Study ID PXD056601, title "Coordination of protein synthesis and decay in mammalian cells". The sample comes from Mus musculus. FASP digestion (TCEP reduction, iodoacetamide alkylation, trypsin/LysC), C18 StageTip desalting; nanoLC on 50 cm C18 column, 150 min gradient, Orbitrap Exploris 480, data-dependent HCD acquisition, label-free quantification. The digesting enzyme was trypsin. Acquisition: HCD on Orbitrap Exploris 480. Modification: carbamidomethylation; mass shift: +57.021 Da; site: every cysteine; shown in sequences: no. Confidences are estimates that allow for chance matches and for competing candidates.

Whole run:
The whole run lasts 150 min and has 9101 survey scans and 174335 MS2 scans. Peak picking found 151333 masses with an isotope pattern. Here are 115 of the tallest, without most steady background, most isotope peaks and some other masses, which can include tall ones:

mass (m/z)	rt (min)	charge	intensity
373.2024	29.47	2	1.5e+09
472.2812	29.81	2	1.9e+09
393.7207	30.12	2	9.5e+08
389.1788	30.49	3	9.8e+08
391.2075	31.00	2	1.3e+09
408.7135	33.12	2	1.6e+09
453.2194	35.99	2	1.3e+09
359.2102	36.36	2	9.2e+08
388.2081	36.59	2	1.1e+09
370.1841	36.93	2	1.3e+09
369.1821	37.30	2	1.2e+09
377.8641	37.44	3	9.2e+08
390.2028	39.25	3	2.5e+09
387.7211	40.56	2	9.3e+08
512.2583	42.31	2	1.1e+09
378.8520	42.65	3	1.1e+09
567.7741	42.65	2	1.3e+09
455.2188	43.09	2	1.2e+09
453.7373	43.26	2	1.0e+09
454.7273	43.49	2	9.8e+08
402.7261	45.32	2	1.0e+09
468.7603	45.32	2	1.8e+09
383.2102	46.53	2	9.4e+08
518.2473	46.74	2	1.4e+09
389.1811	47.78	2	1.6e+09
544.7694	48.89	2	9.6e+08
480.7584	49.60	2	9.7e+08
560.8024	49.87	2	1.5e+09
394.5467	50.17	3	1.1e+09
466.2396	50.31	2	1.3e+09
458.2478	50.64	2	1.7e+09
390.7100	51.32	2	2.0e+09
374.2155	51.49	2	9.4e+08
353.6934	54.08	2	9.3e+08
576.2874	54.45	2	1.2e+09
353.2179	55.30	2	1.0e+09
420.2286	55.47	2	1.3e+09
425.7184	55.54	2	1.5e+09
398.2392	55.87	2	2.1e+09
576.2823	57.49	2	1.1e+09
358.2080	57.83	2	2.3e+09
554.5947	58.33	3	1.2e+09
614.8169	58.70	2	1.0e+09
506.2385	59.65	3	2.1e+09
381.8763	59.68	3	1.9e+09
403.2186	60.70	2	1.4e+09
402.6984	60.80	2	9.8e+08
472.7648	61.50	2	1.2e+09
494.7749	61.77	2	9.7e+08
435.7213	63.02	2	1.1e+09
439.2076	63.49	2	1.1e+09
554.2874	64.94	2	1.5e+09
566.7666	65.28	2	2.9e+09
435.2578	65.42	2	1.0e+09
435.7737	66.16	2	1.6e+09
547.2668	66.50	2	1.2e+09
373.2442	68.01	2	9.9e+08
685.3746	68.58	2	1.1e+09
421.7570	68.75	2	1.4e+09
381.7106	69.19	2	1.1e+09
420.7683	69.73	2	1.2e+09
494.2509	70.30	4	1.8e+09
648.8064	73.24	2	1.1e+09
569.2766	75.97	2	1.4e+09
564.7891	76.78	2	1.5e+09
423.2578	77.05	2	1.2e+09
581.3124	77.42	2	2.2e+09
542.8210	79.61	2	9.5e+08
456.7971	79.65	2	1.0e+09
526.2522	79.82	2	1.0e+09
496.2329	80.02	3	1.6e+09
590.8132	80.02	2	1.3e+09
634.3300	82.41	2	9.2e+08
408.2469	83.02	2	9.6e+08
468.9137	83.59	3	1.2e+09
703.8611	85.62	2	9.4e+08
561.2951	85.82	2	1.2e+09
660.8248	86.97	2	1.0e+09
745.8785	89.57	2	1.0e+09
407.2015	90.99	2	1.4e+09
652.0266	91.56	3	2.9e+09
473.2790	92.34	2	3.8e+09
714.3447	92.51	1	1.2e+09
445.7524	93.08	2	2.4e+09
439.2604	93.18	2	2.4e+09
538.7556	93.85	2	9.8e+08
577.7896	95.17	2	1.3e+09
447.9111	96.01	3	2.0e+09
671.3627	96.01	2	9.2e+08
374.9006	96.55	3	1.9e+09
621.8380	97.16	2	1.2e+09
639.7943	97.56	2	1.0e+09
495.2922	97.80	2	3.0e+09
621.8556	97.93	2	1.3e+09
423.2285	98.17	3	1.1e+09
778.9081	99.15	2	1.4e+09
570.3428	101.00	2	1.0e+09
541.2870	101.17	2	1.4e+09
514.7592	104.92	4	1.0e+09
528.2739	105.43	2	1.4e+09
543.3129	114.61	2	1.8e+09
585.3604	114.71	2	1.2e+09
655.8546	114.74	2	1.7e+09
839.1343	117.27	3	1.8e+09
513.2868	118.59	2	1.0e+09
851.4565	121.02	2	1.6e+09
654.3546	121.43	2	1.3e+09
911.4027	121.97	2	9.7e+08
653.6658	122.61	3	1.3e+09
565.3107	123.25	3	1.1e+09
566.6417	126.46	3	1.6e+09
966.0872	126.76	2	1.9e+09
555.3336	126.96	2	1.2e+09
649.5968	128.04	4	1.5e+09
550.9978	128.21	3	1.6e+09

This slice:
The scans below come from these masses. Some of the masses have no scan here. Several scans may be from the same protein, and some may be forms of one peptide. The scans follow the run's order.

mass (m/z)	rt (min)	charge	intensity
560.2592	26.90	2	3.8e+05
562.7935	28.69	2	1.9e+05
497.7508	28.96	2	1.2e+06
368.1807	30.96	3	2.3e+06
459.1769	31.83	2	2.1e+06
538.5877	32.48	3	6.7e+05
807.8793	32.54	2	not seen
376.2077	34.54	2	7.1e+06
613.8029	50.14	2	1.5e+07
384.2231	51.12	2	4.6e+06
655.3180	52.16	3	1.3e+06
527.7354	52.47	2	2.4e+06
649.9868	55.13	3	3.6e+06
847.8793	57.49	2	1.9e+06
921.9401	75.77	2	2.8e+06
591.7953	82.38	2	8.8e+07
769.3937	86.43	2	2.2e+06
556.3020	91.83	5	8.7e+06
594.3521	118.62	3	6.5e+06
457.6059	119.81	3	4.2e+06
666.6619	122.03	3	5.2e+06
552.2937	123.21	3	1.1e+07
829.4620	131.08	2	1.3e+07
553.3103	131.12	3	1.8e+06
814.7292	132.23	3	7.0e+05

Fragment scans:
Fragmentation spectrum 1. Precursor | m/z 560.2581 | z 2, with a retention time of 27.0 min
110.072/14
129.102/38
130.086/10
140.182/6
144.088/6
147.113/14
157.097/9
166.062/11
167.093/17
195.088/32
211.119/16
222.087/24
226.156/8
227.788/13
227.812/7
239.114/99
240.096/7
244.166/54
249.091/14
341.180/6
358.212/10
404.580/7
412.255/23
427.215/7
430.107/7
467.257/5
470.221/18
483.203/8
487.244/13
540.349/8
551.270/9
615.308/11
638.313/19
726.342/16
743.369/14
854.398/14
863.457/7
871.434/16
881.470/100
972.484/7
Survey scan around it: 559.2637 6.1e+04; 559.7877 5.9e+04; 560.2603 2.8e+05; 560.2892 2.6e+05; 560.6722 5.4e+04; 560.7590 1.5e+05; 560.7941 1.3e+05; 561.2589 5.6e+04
Assigned peaks:
147.113 y1 +K
244.166 y2 +P
358.212 y3 +N
487.244 y4 +E
615.308 y5 +Q
743.369 y6 +Q
871.434 y7 +Q
972.484 y8 +T
249.091 b2 +M[Oxidation]T
129.102 y1-H2O
130.086 y1-NH3
226.156 y2-H2O
341.180 y3-NH3
470.221 y4-NH3
726.342 y6-NH3
854.398 y7-NH3
427.215 y7-H2O 2+
Top hit: M[Oxidation]TQQQENPK
Estimated probability: 99%

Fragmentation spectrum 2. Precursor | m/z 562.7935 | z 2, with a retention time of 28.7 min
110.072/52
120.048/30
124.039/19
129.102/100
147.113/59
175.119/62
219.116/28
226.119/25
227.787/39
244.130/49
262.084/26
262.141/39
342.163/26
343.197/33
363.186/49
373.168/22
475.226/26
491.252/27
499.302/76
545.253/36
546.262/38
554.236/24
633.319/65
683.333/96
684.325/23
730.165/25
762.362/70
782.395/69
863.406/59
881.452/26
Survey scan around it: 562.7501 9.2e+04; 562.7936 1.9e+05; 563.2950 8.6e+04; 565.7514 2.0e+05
Assigned peaks:
175.119 y1 +R
475.226 y4 +DNA
546.262 y5 +A
683.333 y6 +H
342.163 y6 2+
782.395 y7 +V
881.452 y8 +V
244.130 b2 +DK
343.197 b3 +V
226.119 b2-H2O
110.072 imm. H
Top hit: DKVVHADNAR
Estimated probability: 99%

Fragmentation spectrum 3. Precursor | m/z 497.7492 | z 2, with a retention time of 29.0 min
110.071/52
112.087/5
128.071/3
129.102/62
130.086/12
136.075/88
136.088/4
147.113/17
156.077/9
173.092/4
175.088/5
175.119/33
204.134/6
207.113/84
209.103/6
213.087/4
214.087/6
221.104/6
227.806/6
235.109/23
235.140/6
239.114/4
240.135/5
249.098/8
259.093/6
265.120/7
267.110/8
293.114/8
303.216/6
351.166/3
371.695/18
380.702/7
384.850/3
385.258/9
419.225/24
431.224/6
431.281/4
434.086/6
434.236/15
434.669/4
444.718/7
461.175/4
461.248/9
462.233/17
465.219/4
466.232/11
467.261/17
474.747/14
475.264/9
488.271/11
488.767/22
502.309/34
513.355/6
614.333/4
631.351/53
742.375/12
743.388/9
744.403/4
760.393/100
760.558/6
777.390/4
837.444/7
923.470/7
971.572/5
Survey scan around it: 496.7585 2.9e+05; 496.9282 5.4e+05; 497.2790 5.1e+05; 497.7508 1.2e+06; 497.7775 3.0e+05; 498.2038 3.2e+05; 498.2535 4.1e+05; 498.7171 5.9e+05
Assigned peaks:
175.119 y1 +R
303.216 y2 +K
502.309 y4 +AQ
631.351 y5 +E
760.393 y6 +E
380.702 y6 2+
923.470 y7 +Y
462.233 y7 2+
235.109 b2 +AY
614.333 y5-NH3
742.375 y6-H2O
371.695 y6-H2O 2+
207.113 a2
259.093 int. EE
265.120 int. YE-CO
293.114 int. YE
112.087 imm. R-NH3
136.075 imm. Y
Top hit: AYEEAQKR
Estimated probability: 99%

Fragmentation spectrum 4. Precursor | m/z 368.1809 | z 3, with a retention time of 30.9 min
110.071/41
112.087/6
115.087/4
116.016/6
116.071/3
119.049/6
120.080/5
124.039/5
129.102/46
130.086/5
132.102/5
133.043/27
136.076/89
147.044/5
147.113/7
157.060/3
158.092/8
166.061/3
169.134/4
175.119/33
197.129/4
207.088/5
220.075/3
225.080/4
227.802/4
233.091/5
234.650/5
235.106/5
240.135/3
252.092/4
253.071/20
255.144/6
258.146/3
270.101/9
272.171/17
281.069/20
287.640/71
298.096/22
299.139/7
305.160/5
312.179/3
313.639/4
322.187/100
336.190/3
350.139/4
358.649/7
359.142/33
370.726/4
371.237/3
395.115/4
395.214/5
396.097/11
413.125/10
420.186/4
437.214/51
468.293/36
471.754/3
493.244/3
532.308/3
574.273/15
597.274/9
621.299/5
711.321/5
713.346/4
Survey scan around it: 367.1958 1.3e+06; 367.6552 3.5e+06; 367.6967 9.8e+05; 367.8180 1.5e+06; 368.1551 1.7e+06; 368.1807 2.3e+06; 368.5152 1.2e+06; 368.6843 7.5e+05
Assigned peaks:
175.119 y1 +R
272.171 y2 +P
371.237 y3 +V
468.293 y4 +P
234.650 y4 2+
370.726 y7 2+ +GSK
471.754 y9 2+ +SD
158.092 y1-NH3
255.144 y2-NH3
133.043 a1
220.075 a2
112.087 imm. R-NH3
Top hit: CSDGSKPVPR
Estimated probability: 99%

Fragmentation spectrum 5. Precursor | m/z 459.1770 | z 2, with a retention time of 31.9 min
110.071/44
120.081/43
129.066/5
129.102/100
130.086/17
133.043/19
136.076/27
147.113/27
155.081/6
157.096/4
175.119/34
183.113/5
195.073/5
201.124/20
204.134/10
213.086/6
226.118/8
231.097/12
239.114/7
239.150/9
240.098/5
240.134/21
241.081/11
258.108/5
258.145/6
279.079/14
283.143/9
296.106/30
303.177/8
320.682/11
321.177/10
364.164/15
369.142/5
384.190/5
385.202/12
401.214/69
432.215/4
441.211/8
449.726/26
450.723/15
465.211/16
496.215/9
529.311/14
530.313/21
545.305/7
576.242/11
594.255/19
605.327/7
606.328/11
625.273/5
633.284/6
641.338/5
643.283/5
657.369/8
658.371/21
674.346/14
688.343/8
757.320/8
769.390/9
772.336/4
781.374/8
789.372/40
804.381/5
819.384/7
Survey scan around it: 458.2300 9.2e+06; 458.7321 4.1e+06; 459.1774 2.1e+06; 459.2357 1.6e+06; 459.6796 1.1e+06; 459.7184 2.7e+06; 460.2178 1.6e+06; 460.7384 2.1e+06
Assigned peaks:
147.113 y1 +K
204.134 y2 +G
364.164 y3 +C
465.211 y4 +T
594.255 y5 +E
757.320 y6 +Y
129.102 y1-H2O
130.086 y1-NH3
576.242 y5-H2O
133.043 a1
296.106 a2
136.076 imm. Y
Top hit: CYETCGK
Estimated probability: 99%

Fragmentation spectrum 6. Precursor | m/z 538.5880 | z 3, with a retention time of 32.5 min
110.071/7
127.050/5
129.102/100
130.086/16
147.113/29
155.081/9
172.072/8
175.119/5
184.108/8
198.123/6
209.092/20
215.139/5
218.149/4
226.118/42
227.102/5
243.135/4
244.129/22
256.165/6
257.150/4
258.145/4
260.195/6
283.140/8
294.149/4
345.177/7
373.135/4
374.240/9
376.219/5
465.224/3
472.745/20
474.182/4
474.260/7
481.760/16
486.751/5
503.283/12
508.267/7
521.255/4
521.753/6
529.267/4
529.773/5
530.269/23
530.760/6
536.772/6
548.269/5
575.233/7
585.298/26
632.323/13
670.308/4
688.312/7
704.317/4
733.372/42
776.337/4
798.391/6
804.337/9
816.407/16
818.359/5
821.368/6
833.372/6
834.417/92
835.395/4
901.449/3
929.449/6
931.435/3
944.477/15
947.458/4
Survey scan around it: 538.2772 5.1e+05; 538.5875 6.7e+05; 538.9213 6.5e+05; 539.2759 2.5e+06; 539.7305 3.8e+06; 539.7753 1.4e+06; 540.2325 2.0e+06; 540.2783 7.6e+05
Assigned peaks:
147.113 y1 +K
218.149 y2 +A
376.219 y4 +TG
548.269 y6 +GD
944.477 y10
472.745 y10 2+
508.267 y11 2+ +A
536.772 y12 2+ +G
585.298 y13 2+ +P
172.072 b2 +GN
670.308 b15 2+
129.102 y1-H2O
130.086 y1-NH3
258.145 y3-NH3
Top hit: GNSGEPGAPGNKGDTGAK
Estimated probability: 99%
Further peaks fit a co-eluting peptide: DKTTEENIK, 2+, precursor 539.28. Ions: b2 244.129, y2 260.195, b3 345.177, y3 374.240, y4 503.283, y5 632.323, y6 733.372, y7 834.417, b8 931.435

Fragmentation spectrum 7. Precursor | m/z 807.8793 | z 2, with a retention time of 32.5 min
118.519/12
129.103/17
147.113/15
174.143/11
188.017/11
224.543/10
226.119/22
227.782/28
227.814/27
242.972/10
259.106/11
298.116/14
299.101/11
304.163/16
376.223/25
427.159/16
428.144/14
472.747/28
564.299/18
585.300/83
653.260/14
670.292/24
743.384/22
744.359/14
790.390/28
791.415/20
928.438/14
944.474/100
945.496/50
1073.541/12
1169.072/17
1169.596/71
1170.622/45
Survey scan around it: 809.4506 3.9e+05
Assigned peaks:
147.113 y1 +K
376.223 y4 +TGA
790.390 y8
944.474 y10 +PG
472.747 y10 2+
1169.596 y13 +PGA
585.300 y13 2+
259.106 b3 +GNS
670.292 b8
129.103 y1-H2O
298.116 b4-H2O
299.101 b4-NH3
427.159 b5-H2O
428.144 b5-NH3
653.260 b8-NH3
226.119 int. PGA
Top hit: GNSGEPGAPGNKGDTGAK picked at isotope +1
Estimated probability: 90%

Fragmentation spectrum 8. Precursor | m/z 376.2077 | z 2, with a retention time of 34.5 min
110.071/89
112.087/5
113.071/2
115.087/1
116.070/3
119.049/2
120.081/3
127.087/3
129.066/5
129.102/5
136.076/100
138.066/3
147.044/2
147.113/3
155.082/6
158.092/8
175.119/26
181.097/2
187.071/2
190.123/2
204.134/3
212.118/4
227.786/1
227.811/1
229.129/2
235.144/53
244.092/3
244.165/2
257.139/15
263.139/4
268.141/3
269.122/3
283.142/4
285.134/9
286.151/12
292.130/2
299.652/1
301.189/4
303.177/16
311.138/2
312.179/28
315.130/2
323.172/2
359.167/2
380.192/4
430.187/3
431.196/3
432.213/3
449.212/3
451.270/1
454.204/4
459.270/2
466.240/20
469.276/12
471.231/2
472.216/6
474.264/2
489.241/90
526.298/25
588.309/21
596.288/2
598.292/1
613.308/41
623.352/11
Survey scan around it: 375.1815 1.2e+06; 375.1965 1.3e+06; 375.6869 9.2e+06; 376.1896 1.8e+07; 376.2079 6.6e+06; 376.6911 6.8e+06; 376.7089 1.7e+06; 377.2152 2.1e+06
Assigned peaks:
147.113 y1 +K
244.165 y2 +P
301.189 y3 +G
469.276 y5 +PA
235.144 y5 2+
526.298 y6 +G
623.352 y7 +P
312.179 y7 2+
129.066 b2 +GA
283.142 b4 +PG
380.192 b5 +P
129.102 y1-H2O
323.172 int. APGP
Top hit: GAPGPAGPK
Estimated probability: 99%

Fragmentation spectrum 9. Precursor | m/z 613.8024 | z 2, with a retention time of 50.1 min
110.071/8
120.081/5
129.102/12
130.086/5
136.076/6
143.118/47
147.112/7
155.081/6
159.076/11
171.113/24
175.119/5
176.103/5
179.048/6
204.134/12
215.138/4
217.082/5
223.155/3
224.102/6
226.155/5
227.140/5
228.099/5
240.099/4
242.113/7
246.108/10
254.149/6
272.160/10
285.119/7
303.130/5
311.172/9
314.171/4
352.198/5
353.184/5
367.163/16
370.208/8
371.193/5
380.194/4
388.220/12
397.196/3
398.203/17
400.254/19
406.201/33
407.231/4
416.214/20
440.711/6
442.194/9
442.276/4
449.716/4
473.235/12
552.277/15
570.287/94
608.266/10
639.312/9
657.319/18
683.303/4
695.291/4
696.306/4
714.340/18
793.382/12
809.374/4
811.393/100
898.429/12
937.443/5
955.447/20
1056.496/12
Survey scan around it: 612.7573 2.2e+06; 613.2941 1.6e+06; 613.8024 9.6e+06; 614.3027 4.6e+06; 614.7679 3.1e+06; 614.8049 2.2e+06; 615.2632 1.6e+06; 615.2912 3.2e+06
Assigned peaks:
147.112 y1 +K
204.134 y2 +G
473.235 y5 +GPD
714.340 y8 +GSP
406.201 y9 2+ +P
898.429 y10 +S
449.716 y10 2+
955.447 y11 +G
1056.496 y12 +T
171.113 b2 +GL
272.160 b3 +T
416.214 b5 +GS
570.287 b7 +PG
657.319 b8 +S
811.393 b10 +PG
129.102 y1-H2O
130.086 y1-NH3
397.196 y9-H2O 2+
440.711 y10-H2O 2+
937.443 y11-H2O
254.149 b3-H2O
311.172 b4-H2O
398.203 b5-H2O
552.277 b7-H2O
639.312 b8-H2O
793.382 b10-H2O
143.118 a2
388.220 a5
155.081 int. PG
159.076 int. TG
215.138 int. LT
224.102 int. GSP-H2O
228.099 int. TGS-H2O
242.113 int. GSP
246.108 int. TGS
367.163 int. PGPD
Top hit: GLTGSPGSPGPDGK
Estimated probability: 99%

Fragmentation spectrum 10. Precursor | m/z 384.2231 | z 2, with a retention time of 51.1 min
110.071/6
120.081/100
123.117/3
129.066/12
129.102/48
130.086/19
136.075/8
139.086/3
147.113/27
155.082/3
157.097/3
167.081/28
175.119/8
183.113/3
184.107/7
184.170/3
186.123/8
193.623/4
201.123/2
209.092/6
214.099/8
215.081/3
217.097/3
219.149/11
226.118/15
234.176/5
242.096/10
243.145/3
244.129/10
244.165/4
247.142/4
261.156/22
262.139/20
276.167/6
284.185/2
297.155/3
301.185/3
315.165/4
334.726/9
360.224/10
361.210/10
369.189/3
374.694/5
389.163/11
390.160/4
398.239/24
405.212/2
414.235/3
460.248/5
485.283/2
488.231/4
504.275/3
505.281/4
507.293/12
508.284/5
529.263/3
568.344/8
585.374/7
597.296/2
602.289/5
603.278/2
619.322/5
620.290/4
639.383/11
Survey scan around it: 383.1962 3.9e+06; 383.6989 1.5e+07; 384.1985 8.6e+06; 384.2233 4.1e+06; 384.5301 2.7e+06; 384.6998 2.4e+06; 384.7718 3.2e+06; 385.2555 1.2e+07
Assigned peaks:
147.113 y1 +K
244.165 y2 +P
301.185 y3 +G
398.239 y4 +P
568.344 y6 +GL
639.383 y7 +A
129.066 b2 +GA
129.102 y1-H2O
130.086 y1-NH3
Top hit: GAAGLPGPK
Estimated probability: 99%
Further peaks fit a co-eluting peptide: GKEVDNFVDK, 3+, precursor 384.20. Ions: b2 186.123, y2 262.139, b3 315.165, y3 361.210, b4 414.235, b5 529.263

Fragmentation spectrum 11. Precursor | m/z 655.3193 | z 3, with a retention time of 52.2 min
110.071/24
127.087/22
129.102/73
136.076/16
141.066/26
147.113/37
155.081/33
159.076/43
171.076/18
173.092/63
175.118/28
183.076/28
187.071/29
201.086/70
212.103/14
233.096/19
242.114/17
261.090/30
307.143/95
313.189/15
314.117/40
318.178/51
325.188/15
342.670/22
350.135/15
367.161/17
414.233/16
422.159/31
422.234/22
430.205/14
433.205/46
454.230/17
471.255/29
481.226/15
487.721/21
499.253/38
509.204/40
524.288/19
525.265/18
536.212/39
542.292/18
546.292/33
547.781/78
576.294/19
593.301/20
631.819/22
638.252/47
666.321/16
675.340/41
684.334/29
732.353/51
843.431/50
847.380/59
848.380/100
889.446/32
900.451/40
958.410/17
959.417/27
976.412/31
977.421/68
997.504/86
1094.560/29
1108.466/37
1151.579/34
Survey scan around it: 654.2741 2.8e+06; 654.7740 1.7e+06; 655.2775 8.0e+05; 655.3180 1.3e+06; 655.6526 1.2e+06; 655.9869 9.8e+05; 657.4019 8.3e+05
Assigned peaks:
175.118 y1 +R
675.340 y6
843.431 y8 +PA
900.451 y9 +G
997.504 y10 +P
499.253 y10 2+
1094.560 y11 +P
547.781 y11 2+
1151.579 y12 +G
576.294 y12 2+
889.446 y19 2+
593.301 y19 3+
187.071 b2 +GE
159.076 a2
242.114 int. P[Oxidation]GA
Top hit: GEP[Oxidation]GATGVQGPPGPAGEEGKR
Estimated probability: 35%
Competing matches: other (confidence 65%)

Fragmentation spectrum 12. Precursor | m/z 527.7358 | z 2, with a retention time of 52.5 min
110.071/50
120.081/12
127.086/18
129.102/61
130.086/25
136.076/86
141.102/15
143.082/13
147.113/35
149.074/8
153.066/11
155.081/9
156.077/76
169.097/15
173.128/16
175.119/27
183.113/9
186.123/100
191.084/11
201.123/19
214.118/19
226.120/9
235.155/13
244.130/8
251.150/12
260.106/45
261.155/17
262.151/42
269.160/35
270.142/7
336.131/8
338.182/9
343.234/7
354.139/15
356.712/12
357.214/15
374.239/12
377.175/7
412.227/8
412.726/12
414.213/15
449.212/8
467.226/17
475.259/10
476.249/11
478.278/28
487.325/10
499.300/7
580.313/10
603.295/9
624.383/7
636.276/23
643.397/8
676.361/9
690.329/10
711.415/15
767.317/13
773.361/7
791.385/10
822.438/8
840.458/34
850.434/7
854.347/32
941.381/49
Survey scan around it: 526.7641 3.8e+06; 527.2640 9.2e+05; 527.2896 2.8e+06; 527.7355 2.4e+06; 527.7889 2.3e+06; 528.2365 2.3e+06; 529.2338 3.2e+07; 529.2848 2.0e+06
Assigned peaks:
175.119 y1 +R
262.151 y2 +S
377.175 y3 +D
476.249 y4 +V
636.276 y5 +C
767.317 y6 +M
854.347 y7 +S
941.381 y8 +S
201.123 b2 +IS
183.113 b2-H2O
270.142 b3-H2O
173.128 a2
Top hit: ISSMCVDSR
Estimated probability: 99%
Further peaks fit a co-eluting peptide: NVESHLLNK, 2+, precursor 527.29. Ions: y1 147.113, b2 214.118, y2 261.155, y3 374.239, y4 487.325, y5 624.383, y6 711.415, y7 840.458

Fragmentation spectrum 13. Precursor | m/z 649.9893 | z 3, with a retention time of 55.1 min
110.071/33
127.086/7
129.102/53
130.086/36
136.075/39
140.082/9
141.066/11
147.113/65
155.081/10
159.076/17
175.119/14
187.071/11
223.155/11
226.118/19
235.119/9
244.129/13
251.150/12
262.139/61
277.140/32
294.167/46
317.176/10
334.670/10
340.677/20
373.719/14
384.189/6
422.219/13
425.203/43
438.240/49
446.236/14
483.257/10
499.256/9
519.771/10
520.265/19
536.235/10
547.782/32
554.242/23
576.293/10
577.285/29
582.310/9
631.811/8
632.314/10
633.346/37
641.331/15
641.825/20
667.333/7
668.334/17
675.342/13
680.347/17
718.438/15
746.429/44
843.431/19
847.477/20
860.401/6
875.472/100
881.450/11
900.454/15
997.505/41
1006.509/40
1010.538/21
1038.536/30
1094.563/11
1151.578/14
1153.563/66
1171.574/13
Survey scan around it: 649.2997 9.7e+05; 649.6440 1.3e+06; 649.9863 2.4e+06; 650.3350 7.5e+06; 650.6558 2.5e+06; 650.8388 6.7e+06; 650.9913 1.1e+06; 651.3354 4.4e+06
Assigned peaks:
175.119 y1 +R
675.342 y6
843.431 y8 +PA
422.219 y8 2+
900.454 y9 +G
997.505 y10 +P
499.256 y10 2+
1094.563 y11 +P
547.782 y11 2+
1151.578 y12 +G
576.293 y12 2+
881.450 y19 2+
187.071 b2 +GE
631.811 y13-NH3 2+
159.076 a2
632.314 y13-NH3 2+ iso1
Top hit: GEPGATGVQGPPGPAGEEGKR
Estimated probability: 90%
Further peaks fit a co-eluting peptide: HRPELIEYDK, 2+, precursor 650.34. Ions: y1 147.113, y2 262.139, b2 294.167, y3 425.203, b4 520.265, y4 554.242, b5 633.346, y5 667.333, b6 746.429, b7 875.472, y8 1006.509, b8 1038.536, b9 1153.563

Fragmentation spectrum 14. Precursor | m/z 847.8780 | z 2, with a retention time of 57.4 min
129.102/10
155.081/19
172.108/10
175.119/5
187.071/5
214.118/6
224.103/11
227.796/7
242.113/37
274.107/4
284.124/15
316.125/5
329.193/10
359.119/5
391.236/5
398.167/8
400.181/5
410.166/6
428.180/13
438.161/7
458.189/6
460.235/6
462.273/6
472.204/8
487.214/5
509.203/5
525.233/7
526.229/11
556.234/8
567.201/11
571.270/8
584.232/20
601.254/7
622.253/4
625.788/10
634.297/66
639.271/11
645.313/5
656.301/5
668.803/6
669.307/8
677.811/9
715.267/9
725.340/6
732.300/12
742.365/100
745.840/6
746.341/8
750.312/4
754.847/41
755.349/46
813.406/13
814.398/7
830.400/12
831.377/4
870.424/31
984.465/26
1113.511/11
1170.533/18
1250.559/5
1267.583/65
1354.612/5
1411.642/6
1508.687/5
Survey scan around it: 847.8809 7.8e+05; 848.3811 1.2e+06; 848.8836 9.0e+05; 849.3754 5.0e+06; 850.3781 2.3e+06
Assigned peaks:
175.119 y1 +R
329.193 y3 +GP
460.235 y4 +M
645.313 y6 +GQ
742.365 y7 +P
813.406 y8 +A
870.424 y9 +G
984.465 y10 +N
1113.511 y11 +E
1170.533 y12 +G
1267.583 y13 +P
634.297 y13 2+
1354.612 y14 +S
677.811 y14 2+
1411.642 y15 +G
1508.687 y16 +P
754.847 y16 2+
187.071 b2 +GE
284.124 b3 +P
428.180 b5 +GS
525.233 b6 +P
571.270 y5-NH3
725.340 y7-NH3
1250.559 y13-NH3
625.788 y13-NH3 2+
668.803 y14-H2O 2+
745.840 y16-H2O 2+
746.341 y16-NH3 2+
410.166 b5-H2O
400.181 a5
155.081 int. PG
224.103 int. PGS-H2O
242.113 int. PGS
398.167 int. PGEN
669.307 y14-H2O 2+ iso1
755.349 y16 2+ iso1
Top hit: GEPGSPGENGAPGQMGPR
Estimated probability: 99%

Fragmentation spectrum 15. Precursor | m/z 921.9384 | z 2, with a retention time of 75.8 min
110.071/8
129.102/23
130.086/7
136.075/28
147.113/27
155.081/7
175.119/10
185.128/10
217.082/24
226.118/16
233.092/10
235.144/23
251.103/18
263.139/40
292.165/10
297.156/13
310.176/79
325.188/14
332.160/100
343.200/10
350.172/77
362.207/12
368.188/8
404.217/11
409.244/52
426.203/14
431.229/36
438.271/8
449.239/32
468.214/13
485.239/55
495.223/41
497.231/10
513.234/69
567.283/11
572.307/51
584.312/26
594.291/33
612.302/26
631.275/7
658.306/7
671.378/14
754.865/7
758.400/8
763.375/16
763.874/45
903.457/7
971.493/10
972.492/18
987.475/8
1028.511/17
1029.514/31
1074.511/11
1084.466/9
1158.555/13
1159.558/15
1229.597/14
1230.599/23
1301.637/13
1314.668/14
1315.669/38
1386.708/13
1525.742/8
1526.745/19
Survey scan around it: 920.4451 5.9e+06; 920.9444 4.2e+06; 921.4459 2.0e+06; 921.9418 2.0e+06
Assigned peaks:
147.113 y1 +K
987.475 y9
1074.511 y10 +S
129.102 y1-H2O
130.086 y1-NH3
485.239 y9-H2O 2+
110.071 imm. H
Top hit: SALPDHFSPENVNDTAK picked at isotope +1
Estimated probability: 45%
Competing matches: VESDPRYKAVDSSSM[Oxidation]R (confidence 5%); other (confidence 50%)
More than one peptide fits the precursor and some of the fragments.

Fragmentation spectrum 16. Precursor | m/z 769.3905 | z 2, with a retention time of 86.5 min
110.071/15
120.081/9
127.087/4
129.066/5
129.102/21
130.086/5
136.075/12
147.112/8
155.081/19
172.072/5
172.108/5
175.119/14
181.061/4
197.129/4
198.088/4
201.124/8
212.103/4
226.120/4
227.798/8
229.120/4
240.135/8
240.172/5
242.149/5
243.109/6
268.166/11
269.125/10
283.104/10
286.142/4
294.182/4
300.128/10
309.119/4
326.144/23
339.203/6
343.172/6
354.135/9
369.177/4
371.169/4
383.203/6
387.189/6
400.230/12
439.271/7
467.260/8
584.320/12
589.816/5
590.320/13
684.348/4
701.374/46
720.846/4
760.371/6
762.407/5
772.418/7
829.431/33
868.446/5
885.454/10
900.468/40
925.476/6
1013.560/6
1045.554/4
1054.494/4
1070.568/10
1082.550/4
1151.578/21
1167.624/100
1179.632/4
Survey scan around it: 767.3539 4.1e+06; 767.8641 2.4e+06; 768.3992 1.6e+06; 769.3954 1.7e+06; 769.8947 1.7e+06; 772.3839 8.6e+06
Assigned peaks:
175.119 y1 +R
400.230 y4 +PGA
701.374 y7 +PGF
772.418 y8 +A
829.431 y9 +G
900.468 y10 +A
1013.560 y11 +I
1070.568 y12 +G
1167.624 y13 +P
584.320 y13 2+
129.066 b2 +GA
243.109 b3 +N
300.128 b4 +G
371.169 b5 +A
383.203 y4-NH3
684.348 y7-NH3
283.104 b4-NH3
354.135 b5-NH3
343.172 a5
127.087 int. PG-CO
155.081 int. PG
172.072 int. NG
226.120 int. GAP
242.149 int. GIA
268.166 int. PGI
339.203 int. APGI
467.260 int. PGIAGA
120.081 imm. F
Top hit: GANGAPGIAGAPGFPGAR
Estimated probability: 90%

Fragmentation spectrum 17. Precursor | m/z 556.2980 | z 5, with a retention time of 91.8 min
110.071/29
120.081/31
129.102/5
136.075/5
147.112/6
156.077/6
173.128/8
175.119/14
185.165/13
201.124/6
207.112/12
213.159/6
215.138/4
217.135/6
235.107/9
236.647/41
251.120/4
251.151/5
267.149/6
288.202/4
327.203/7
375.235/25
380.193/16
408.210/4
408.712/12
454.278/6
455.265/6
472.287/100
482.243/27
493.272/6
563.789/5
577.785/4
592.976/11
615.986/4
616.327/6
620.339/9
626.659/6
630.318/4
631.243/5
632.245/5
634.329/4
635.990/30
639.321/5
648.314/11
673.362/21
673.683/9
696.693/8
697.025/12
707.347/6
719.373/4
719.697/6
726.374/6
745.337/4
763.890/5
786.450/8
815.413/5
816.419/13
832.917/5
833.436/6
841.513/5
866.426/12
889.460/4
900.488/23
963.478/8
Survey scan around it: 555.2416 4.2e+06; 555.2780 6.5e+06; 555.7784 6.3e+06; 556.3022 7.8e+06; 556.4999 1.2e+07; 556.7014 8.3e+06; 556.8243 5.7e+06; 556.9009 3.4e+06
Assigned peaks:
175.119 y1 +R
288.202 y2 +L
375.235 y3 +S
472.287 y4 +P
236.647 y4 2+
380.193 b3 +LEH
493.272 b4 +L
577.785 b10 2+
634.329 b11 2+ +L
592.976 b16 3+
635.990 b17 3+ +E
673.683 b18 3+ +L
454.278 y4-H2O
455.265 y4-NH3
726.374 b13-H2O 2+
215.138 a2
173.128 int. LS-CO
201.124 int. LS
251.151 int. HL
110.071 imm. H
Top hit: LEHLSVSHNHLTTLHGELSSLPSLR
Estimated probability: 90%

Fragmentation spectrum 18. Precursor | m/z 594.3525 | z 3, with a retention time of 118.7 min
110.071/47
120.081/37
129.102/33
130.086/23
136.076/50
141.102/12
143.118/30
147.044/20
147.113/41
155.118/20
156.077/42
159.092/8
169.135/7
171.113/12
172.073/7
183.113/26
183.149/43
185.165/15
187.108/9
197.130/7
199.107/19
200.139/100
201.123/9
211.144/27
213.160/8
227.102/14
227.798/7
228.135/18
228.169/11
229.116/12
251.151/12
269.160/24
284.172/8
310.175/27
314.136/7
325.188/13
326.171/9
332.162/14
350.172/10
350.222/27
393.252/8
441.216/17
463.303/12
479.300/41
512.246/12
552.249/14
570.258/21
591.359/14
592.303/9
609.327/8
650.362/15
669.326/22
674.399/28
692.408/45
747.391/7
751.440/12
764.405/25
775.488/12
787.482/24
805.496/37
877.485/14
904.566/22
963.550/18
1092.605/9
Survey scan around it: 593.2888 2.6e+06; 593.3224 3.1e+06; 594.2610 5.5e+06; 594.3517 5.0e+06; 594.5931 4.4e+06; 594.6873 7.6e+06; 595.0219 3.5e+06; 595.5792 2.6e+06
Assigned peaks:
156.077 y1 +H
269.160 y2 +L
479.300 y4 +PL
650.362 y6 +GN
764.405 y7 +N
877.485 y8 +L
213.160 b2 +LV
350.222 b3 +H
463.303 b4 +L
591.359 b5 +Q
692.408 b6 +T
805.496 b7 +L
904.566 b8 +V
251.151 y2-H2O
674.399 b6-H2O
787.482 b7-H2O
185.165 a2
325.188 int. NPL
110.071 imm. H
Top hit: LVHLQTLVLNGNPLLH
Estimated probability: 99%

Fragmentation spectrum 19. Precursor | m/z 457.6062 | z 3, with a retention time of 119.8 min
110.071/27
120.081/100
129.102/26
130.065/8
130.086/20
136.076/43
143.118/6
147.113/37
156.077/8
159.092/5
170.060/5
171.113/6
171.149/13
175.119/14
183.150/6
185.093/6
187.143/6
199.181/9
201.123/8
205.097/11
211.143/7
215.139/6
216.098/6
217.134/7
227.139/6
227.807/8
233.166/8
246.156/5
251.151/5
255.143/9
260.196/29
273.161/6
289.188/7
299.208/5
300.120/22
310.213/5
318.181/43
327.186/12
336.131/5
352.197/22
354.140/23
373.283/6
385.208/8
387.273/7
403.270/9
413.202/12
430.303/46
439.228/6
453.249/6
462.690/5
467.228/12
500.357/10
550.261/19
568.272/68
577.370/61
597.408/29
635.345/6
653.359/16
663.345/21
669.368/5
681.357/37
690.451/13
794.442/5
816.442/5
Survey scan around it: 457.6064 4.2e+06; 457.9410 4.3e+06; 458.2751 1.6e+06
Assigned peaks:
147.113 y1 +K
260.196 y2 +I
373.283 y3 +L
187.143 y3 2+
430.303 y4 +G
577.370 y5 +F
289.188 y5 2+
690.451 y6 +L
215.139 b2 +TL
352.197 b3 +H
453.249 b4 +T
568.272 b5 +D
681.357 b6 +I
794.442 b7 +L
129.102 y1-H2O
130.086 y1-NH3
550.261 b5-H2O
663.345 b6-H2O
653.359 a6
143.118 int. GL-CO
171.113 int. GL
205.097 int. FG
251.151 int. LH
318.181 int. LFG
336.131 int. HTD-H2O
354.140 int. HTD
467.228 int. LHTD
110.071 imm. H
120.081 imm. F
Top hit: TLHTDILFGLIK
Estimated probability: 99%

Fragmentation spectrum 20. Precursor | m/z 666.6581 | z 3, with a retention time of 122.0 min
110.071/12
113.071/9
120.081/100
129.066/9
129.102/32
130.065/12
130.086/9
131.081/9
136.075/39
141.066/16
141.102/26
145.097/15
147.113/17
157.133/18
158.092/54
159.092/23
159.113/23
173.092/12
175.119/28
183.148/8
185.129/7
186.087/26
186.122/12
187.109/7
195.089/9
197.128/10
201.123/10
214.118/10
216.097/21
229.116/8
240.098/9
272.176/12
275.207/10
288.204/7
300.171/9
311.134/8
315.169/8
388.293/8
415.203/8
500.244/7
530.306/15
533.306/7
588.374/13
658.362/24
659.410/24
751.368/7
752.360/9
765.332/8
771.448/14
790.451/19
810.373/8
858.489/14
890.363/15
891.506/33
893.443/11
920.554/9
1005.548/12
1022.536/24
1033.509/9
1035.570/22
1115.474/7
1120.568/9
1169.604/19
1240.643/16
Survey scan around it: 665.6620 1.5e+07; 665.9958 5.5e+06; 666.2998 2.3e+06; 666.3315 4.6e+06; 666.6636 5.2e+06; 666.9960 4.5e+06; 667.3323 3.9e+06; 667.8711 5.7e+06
Assigned peaks:
175.119 y1 +R
288.204 y2 +L
530.306 y4 +NQ
658.362 y5 +Q
771.448 y6 +L
858.489 y7 +S
1005.548 y8 +F
1120.568 y9 +D
173.092 b2 +TA
158.092 y1-NH3
145.097 a2
120.081 imm. F
136.075 imm. Y
159.092 imm. W
Top hit: TAEWYNIDFSLQNQLR
Estimated probability: 99%

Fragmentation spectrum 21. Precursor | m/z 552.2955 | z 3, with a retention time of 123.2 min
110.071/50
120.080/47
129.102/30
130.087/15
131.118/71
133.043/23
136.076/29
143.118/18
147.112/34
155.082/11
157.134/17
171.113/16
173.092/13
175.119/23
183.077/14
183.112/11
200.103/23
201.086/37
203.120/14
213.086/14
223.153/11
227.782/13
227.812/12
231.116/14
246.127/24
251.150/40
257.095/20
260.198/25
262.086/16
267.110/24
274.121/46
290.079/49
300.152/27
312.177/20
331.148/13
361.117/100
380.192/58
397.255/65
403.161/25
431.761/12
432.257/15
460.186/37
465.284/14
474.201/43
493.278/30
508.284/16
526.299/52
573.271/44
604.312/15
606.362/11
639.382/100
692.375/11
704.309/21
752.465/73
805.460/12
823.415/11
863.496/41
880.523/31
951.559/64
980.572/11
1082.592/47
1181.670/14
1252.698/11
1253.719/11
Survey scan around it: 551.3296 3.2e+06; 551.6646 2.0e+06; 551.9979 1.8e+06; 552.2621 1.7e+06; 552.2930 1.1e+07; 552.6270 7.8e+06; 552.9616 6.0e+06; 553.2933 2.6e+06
Assigned peaks:
147.112 y1 +K
260.198 y2 +L
397.255 y3 +H
526.299 y4 +E
639.382 y5 +L
752.465 y6 +I
880.523 y7 +Q
951.559 y8 +A
1082.592 y9 +M
1181.670 y10 +V
1252.698 y11 +A
274.121 b2 +LC
403.161 b3 +E
474.201 b4 +A
573.271 b5 +V
704.309 b6 +M
129.102 y1-H2O
130.087 y1-NH3
508.284 y4-H2O
863.496 y7-NH3
431.761 y7-H2O 2+
246.127 a2
143.118 int. AV-CO
171.113 int. AV
173.092 int. EA-CO
183.077 int. EA-H2O
200.103 int. AQ
201.086 int. EA
203.120 int. VM-CO
223.153 int. HL-CO
231.116 int. VM
251.150 int. HL
262.086 int. CE-CO
267.110 int. EH
290.079 int. CE
300.152 int. EAV
361.117 int. CEA
380.192 int. LEH
460.186 int. CEAV
493.278 int. ILEH
110.071 imm. H
133.043 imm. C(cam)
Top hit: LCEAVMAQILEHLK
Estimated probability: 99%

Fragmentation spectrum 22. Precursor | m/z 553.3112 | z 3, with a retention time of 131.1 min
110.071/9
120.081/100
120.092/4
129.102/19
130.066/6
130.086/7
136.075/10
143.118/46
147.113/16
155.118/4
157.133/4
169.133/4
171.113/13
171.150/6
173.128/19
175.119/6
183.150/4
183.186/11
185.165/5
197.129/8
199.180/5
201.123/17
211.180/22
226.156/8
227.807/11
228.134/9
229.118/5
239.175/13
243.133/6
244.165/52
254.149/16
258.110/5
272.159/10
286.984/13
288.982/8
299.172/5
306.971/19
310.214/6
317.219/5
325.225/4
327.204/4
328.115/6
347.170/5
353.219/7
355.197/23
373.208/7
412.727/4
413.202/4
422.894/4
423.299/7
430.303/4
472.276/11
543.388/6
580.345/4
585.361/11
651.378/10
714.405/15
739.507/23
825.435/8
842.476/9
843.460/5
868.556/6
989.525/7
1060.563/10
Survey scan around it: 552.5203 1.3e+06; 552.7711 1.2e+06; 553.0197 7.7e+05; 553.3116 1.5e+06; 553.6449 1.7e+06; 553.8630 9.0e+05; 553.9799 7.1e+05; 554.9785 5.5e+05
Assigned peaks:
147.113 y1 +K
244.165 y2 +P
373.208 y3 +E
472.276 y4 +V
585.361 y5 +L
714.405 y6 +E
989.525 y8 +FQ
1060.563 y9 +A
171.113 b2 +GL
272.159 b3 +T
129.102 y1-H2O
130.086 y1-NH3
226.156 y2-H2O
355.197 y3-H2O
825.435 y7-NH3
412.727 y7-H2O 2+
254.149 b3-H2O
353.219 b4-H2O
580.345 b6-H2O
651.378 b7-H2O
143.118 a2
173.128 int. TV-CO
201.123 int. TV
228.134 int. VQ
229.118 int. VE
243.133 int. EL
258.110 int. QE
299.172 int. VQA
327.204 int. VVQ
347.170 int. QAF
120.081 imm. F
Top hit: GLTVVQAFQELVEPK
Estimated probability: 99%

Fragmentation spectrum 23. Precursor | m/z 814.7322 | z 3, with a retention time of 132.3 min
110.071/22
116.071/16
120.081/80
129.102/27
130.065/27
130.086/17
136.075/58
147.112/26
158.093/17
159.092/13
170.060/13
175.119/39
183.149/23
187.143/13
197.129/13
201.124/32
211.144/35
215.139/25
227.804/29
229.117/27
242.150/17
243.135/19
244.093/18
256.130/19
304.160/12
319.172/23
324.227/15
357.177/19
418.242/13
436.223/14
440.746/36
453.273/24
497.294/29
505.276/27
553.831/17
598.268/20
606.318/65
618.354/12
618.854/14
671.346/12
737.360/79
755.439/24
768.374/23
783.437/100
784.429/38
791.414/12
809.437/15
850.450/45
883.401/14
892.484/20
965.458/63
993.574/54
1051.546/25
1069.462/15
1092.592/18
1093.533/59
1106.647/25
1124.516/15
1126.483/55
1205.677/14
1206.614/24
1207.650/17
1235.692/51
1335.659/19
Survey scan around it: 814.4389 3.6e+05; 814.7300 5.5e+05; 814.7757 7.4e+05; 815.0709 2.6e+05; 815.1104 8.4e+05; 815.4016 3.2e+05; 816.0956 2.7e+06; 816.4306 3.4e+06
Assigned peaks:
147.112 y1 +K
598.268 y4 +CQY
768.374 y6 +GL
883.401 y7 +D
1069.462 y9 +GE
1126.483 y10 +G
229.117 b2 +ID
606.318 b5 +TYL
129.102 y1-H2O
130.086 y1-NH3
201.124 a2
136.075 imm. Y
Top hit: IDTYLNAALDLLGGEDGLCQYK
Estimated probability: 90%
Further peaks fit a co-eluting peptide: TLRDPSLPLLELQDIMTSVSGR, 3+, precursor 814.44. Ions: y1 175.119, b2 215.139, y3 319.172, y4 418.242, y5 505.276, y7 737.360, b7 783.437, y8 850.450, b9 993.574, y10 1093.533, y11 1206.614, y12 1335.659

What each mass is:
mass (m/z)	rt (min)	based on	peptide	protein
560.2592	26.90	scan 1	M[Oxidation]TQQQENPK	Flii
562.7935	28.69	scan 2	DKVVHADNAR	Dhx16
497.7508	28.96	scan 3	AYEEAQKR	Dhx16
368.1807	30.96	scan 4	CSDGSKPVPR	Pla2g12a
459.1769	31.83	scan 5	CYETCGK	Pla2g12a
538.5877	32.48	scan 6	GNSGEPGAPGNKGDTGAK	Col1a1
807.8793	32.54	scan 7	GNSGEPGAPGNKGDTGAK picked at isotope +1	Col1a1
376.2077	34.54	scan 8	GAPGPAGPK	Col1a1
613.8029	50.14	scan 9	GLTGSPGSPGPDGK	Col1a1
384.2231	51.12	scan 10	GAAGLPGPK	Col1a1
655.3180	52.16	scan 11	GEP[Oxidation]GATGVQGPPGPAGEEGKR (only a guess)	Col1a1, if the peptide is right
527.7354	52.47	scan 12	ISSMCVDSR	Vps35l
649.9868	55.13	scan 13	GEPGATGVQGPPGPAGEEGKR	Col1a1
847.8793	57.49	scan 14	GEPGSPGENGAPGQMGPR	Col1a1
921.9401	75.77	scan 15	SALPDHFSPENVNDTAK picked at isotope +1 (only a guess)	Vps35l, if the peptide is right
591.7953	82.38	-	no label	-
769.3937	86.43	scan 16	GANGAPGIAGAPGFPGAR	Col1a1
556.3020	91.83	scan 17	LEHLSVSHNHLTTLHGELSSLPSLR	Flii
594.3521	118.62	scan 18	LVHLQTLVLNGNPLLH	Flii
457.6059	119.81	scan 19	TLHTDILFGLIK	Dhx16
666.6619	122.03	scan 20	TAEWYNIDFSLQNQLR	Flii
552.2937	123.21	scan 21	LCEAVMAQILEHLK	Vps35l
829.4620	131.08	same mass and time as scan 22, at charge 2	GLTVVQAFQELVEPK	Fdps
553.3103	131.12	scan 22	GLTVVQAFQELVEPK	Fdps
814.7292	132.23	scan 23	IDTYLNAALDLLGGEDGLCQYK	Pla2g12a

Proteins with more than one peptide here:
- Scans 1, 17, 18 and 20: 4 peptides of Protein flightless-1 homolog (Flii, Q9JJ28). These scans cover residues 58-82, 173-188, 386-401 and 1023-1031 of its 1271 residues.
- Scans 2, 3 and 19: 3 peptides of Pre-mRNA-splicing factor ATP-dependent RNA helicase DHX16 (Dhx16, Q921Y1). These scans cover residues 207-214, 529-540 and 862-871 of its 1044 residues.
- Scans 4, 5 and 23: 3 peptides of Group XIIA secretory phospholipase A2 (Pla2g12a, Q9EPR2). These scans cover residues 48-79 and 116-122 of its 192 residues.
- Scans 6, 7, 8, 9, 10, 13, 14 and 16: 7 peptides of Collagen alpha-1(I) chain (Col1a1, P11087). These scans cover residues 276-293, 387-404, 420-458, 501-509, 528-541 and 723-731 of its 1453 residues. Scan 11 may belong here too.
- Scans 12 and 21: 2 peptides of VPS35 endosomal protein-sorting factor-like (Vps35l, Q8BWQ6). These scans cover residues 249-257 and 863-876 of its 963 residues. Scan 15 may belong here too.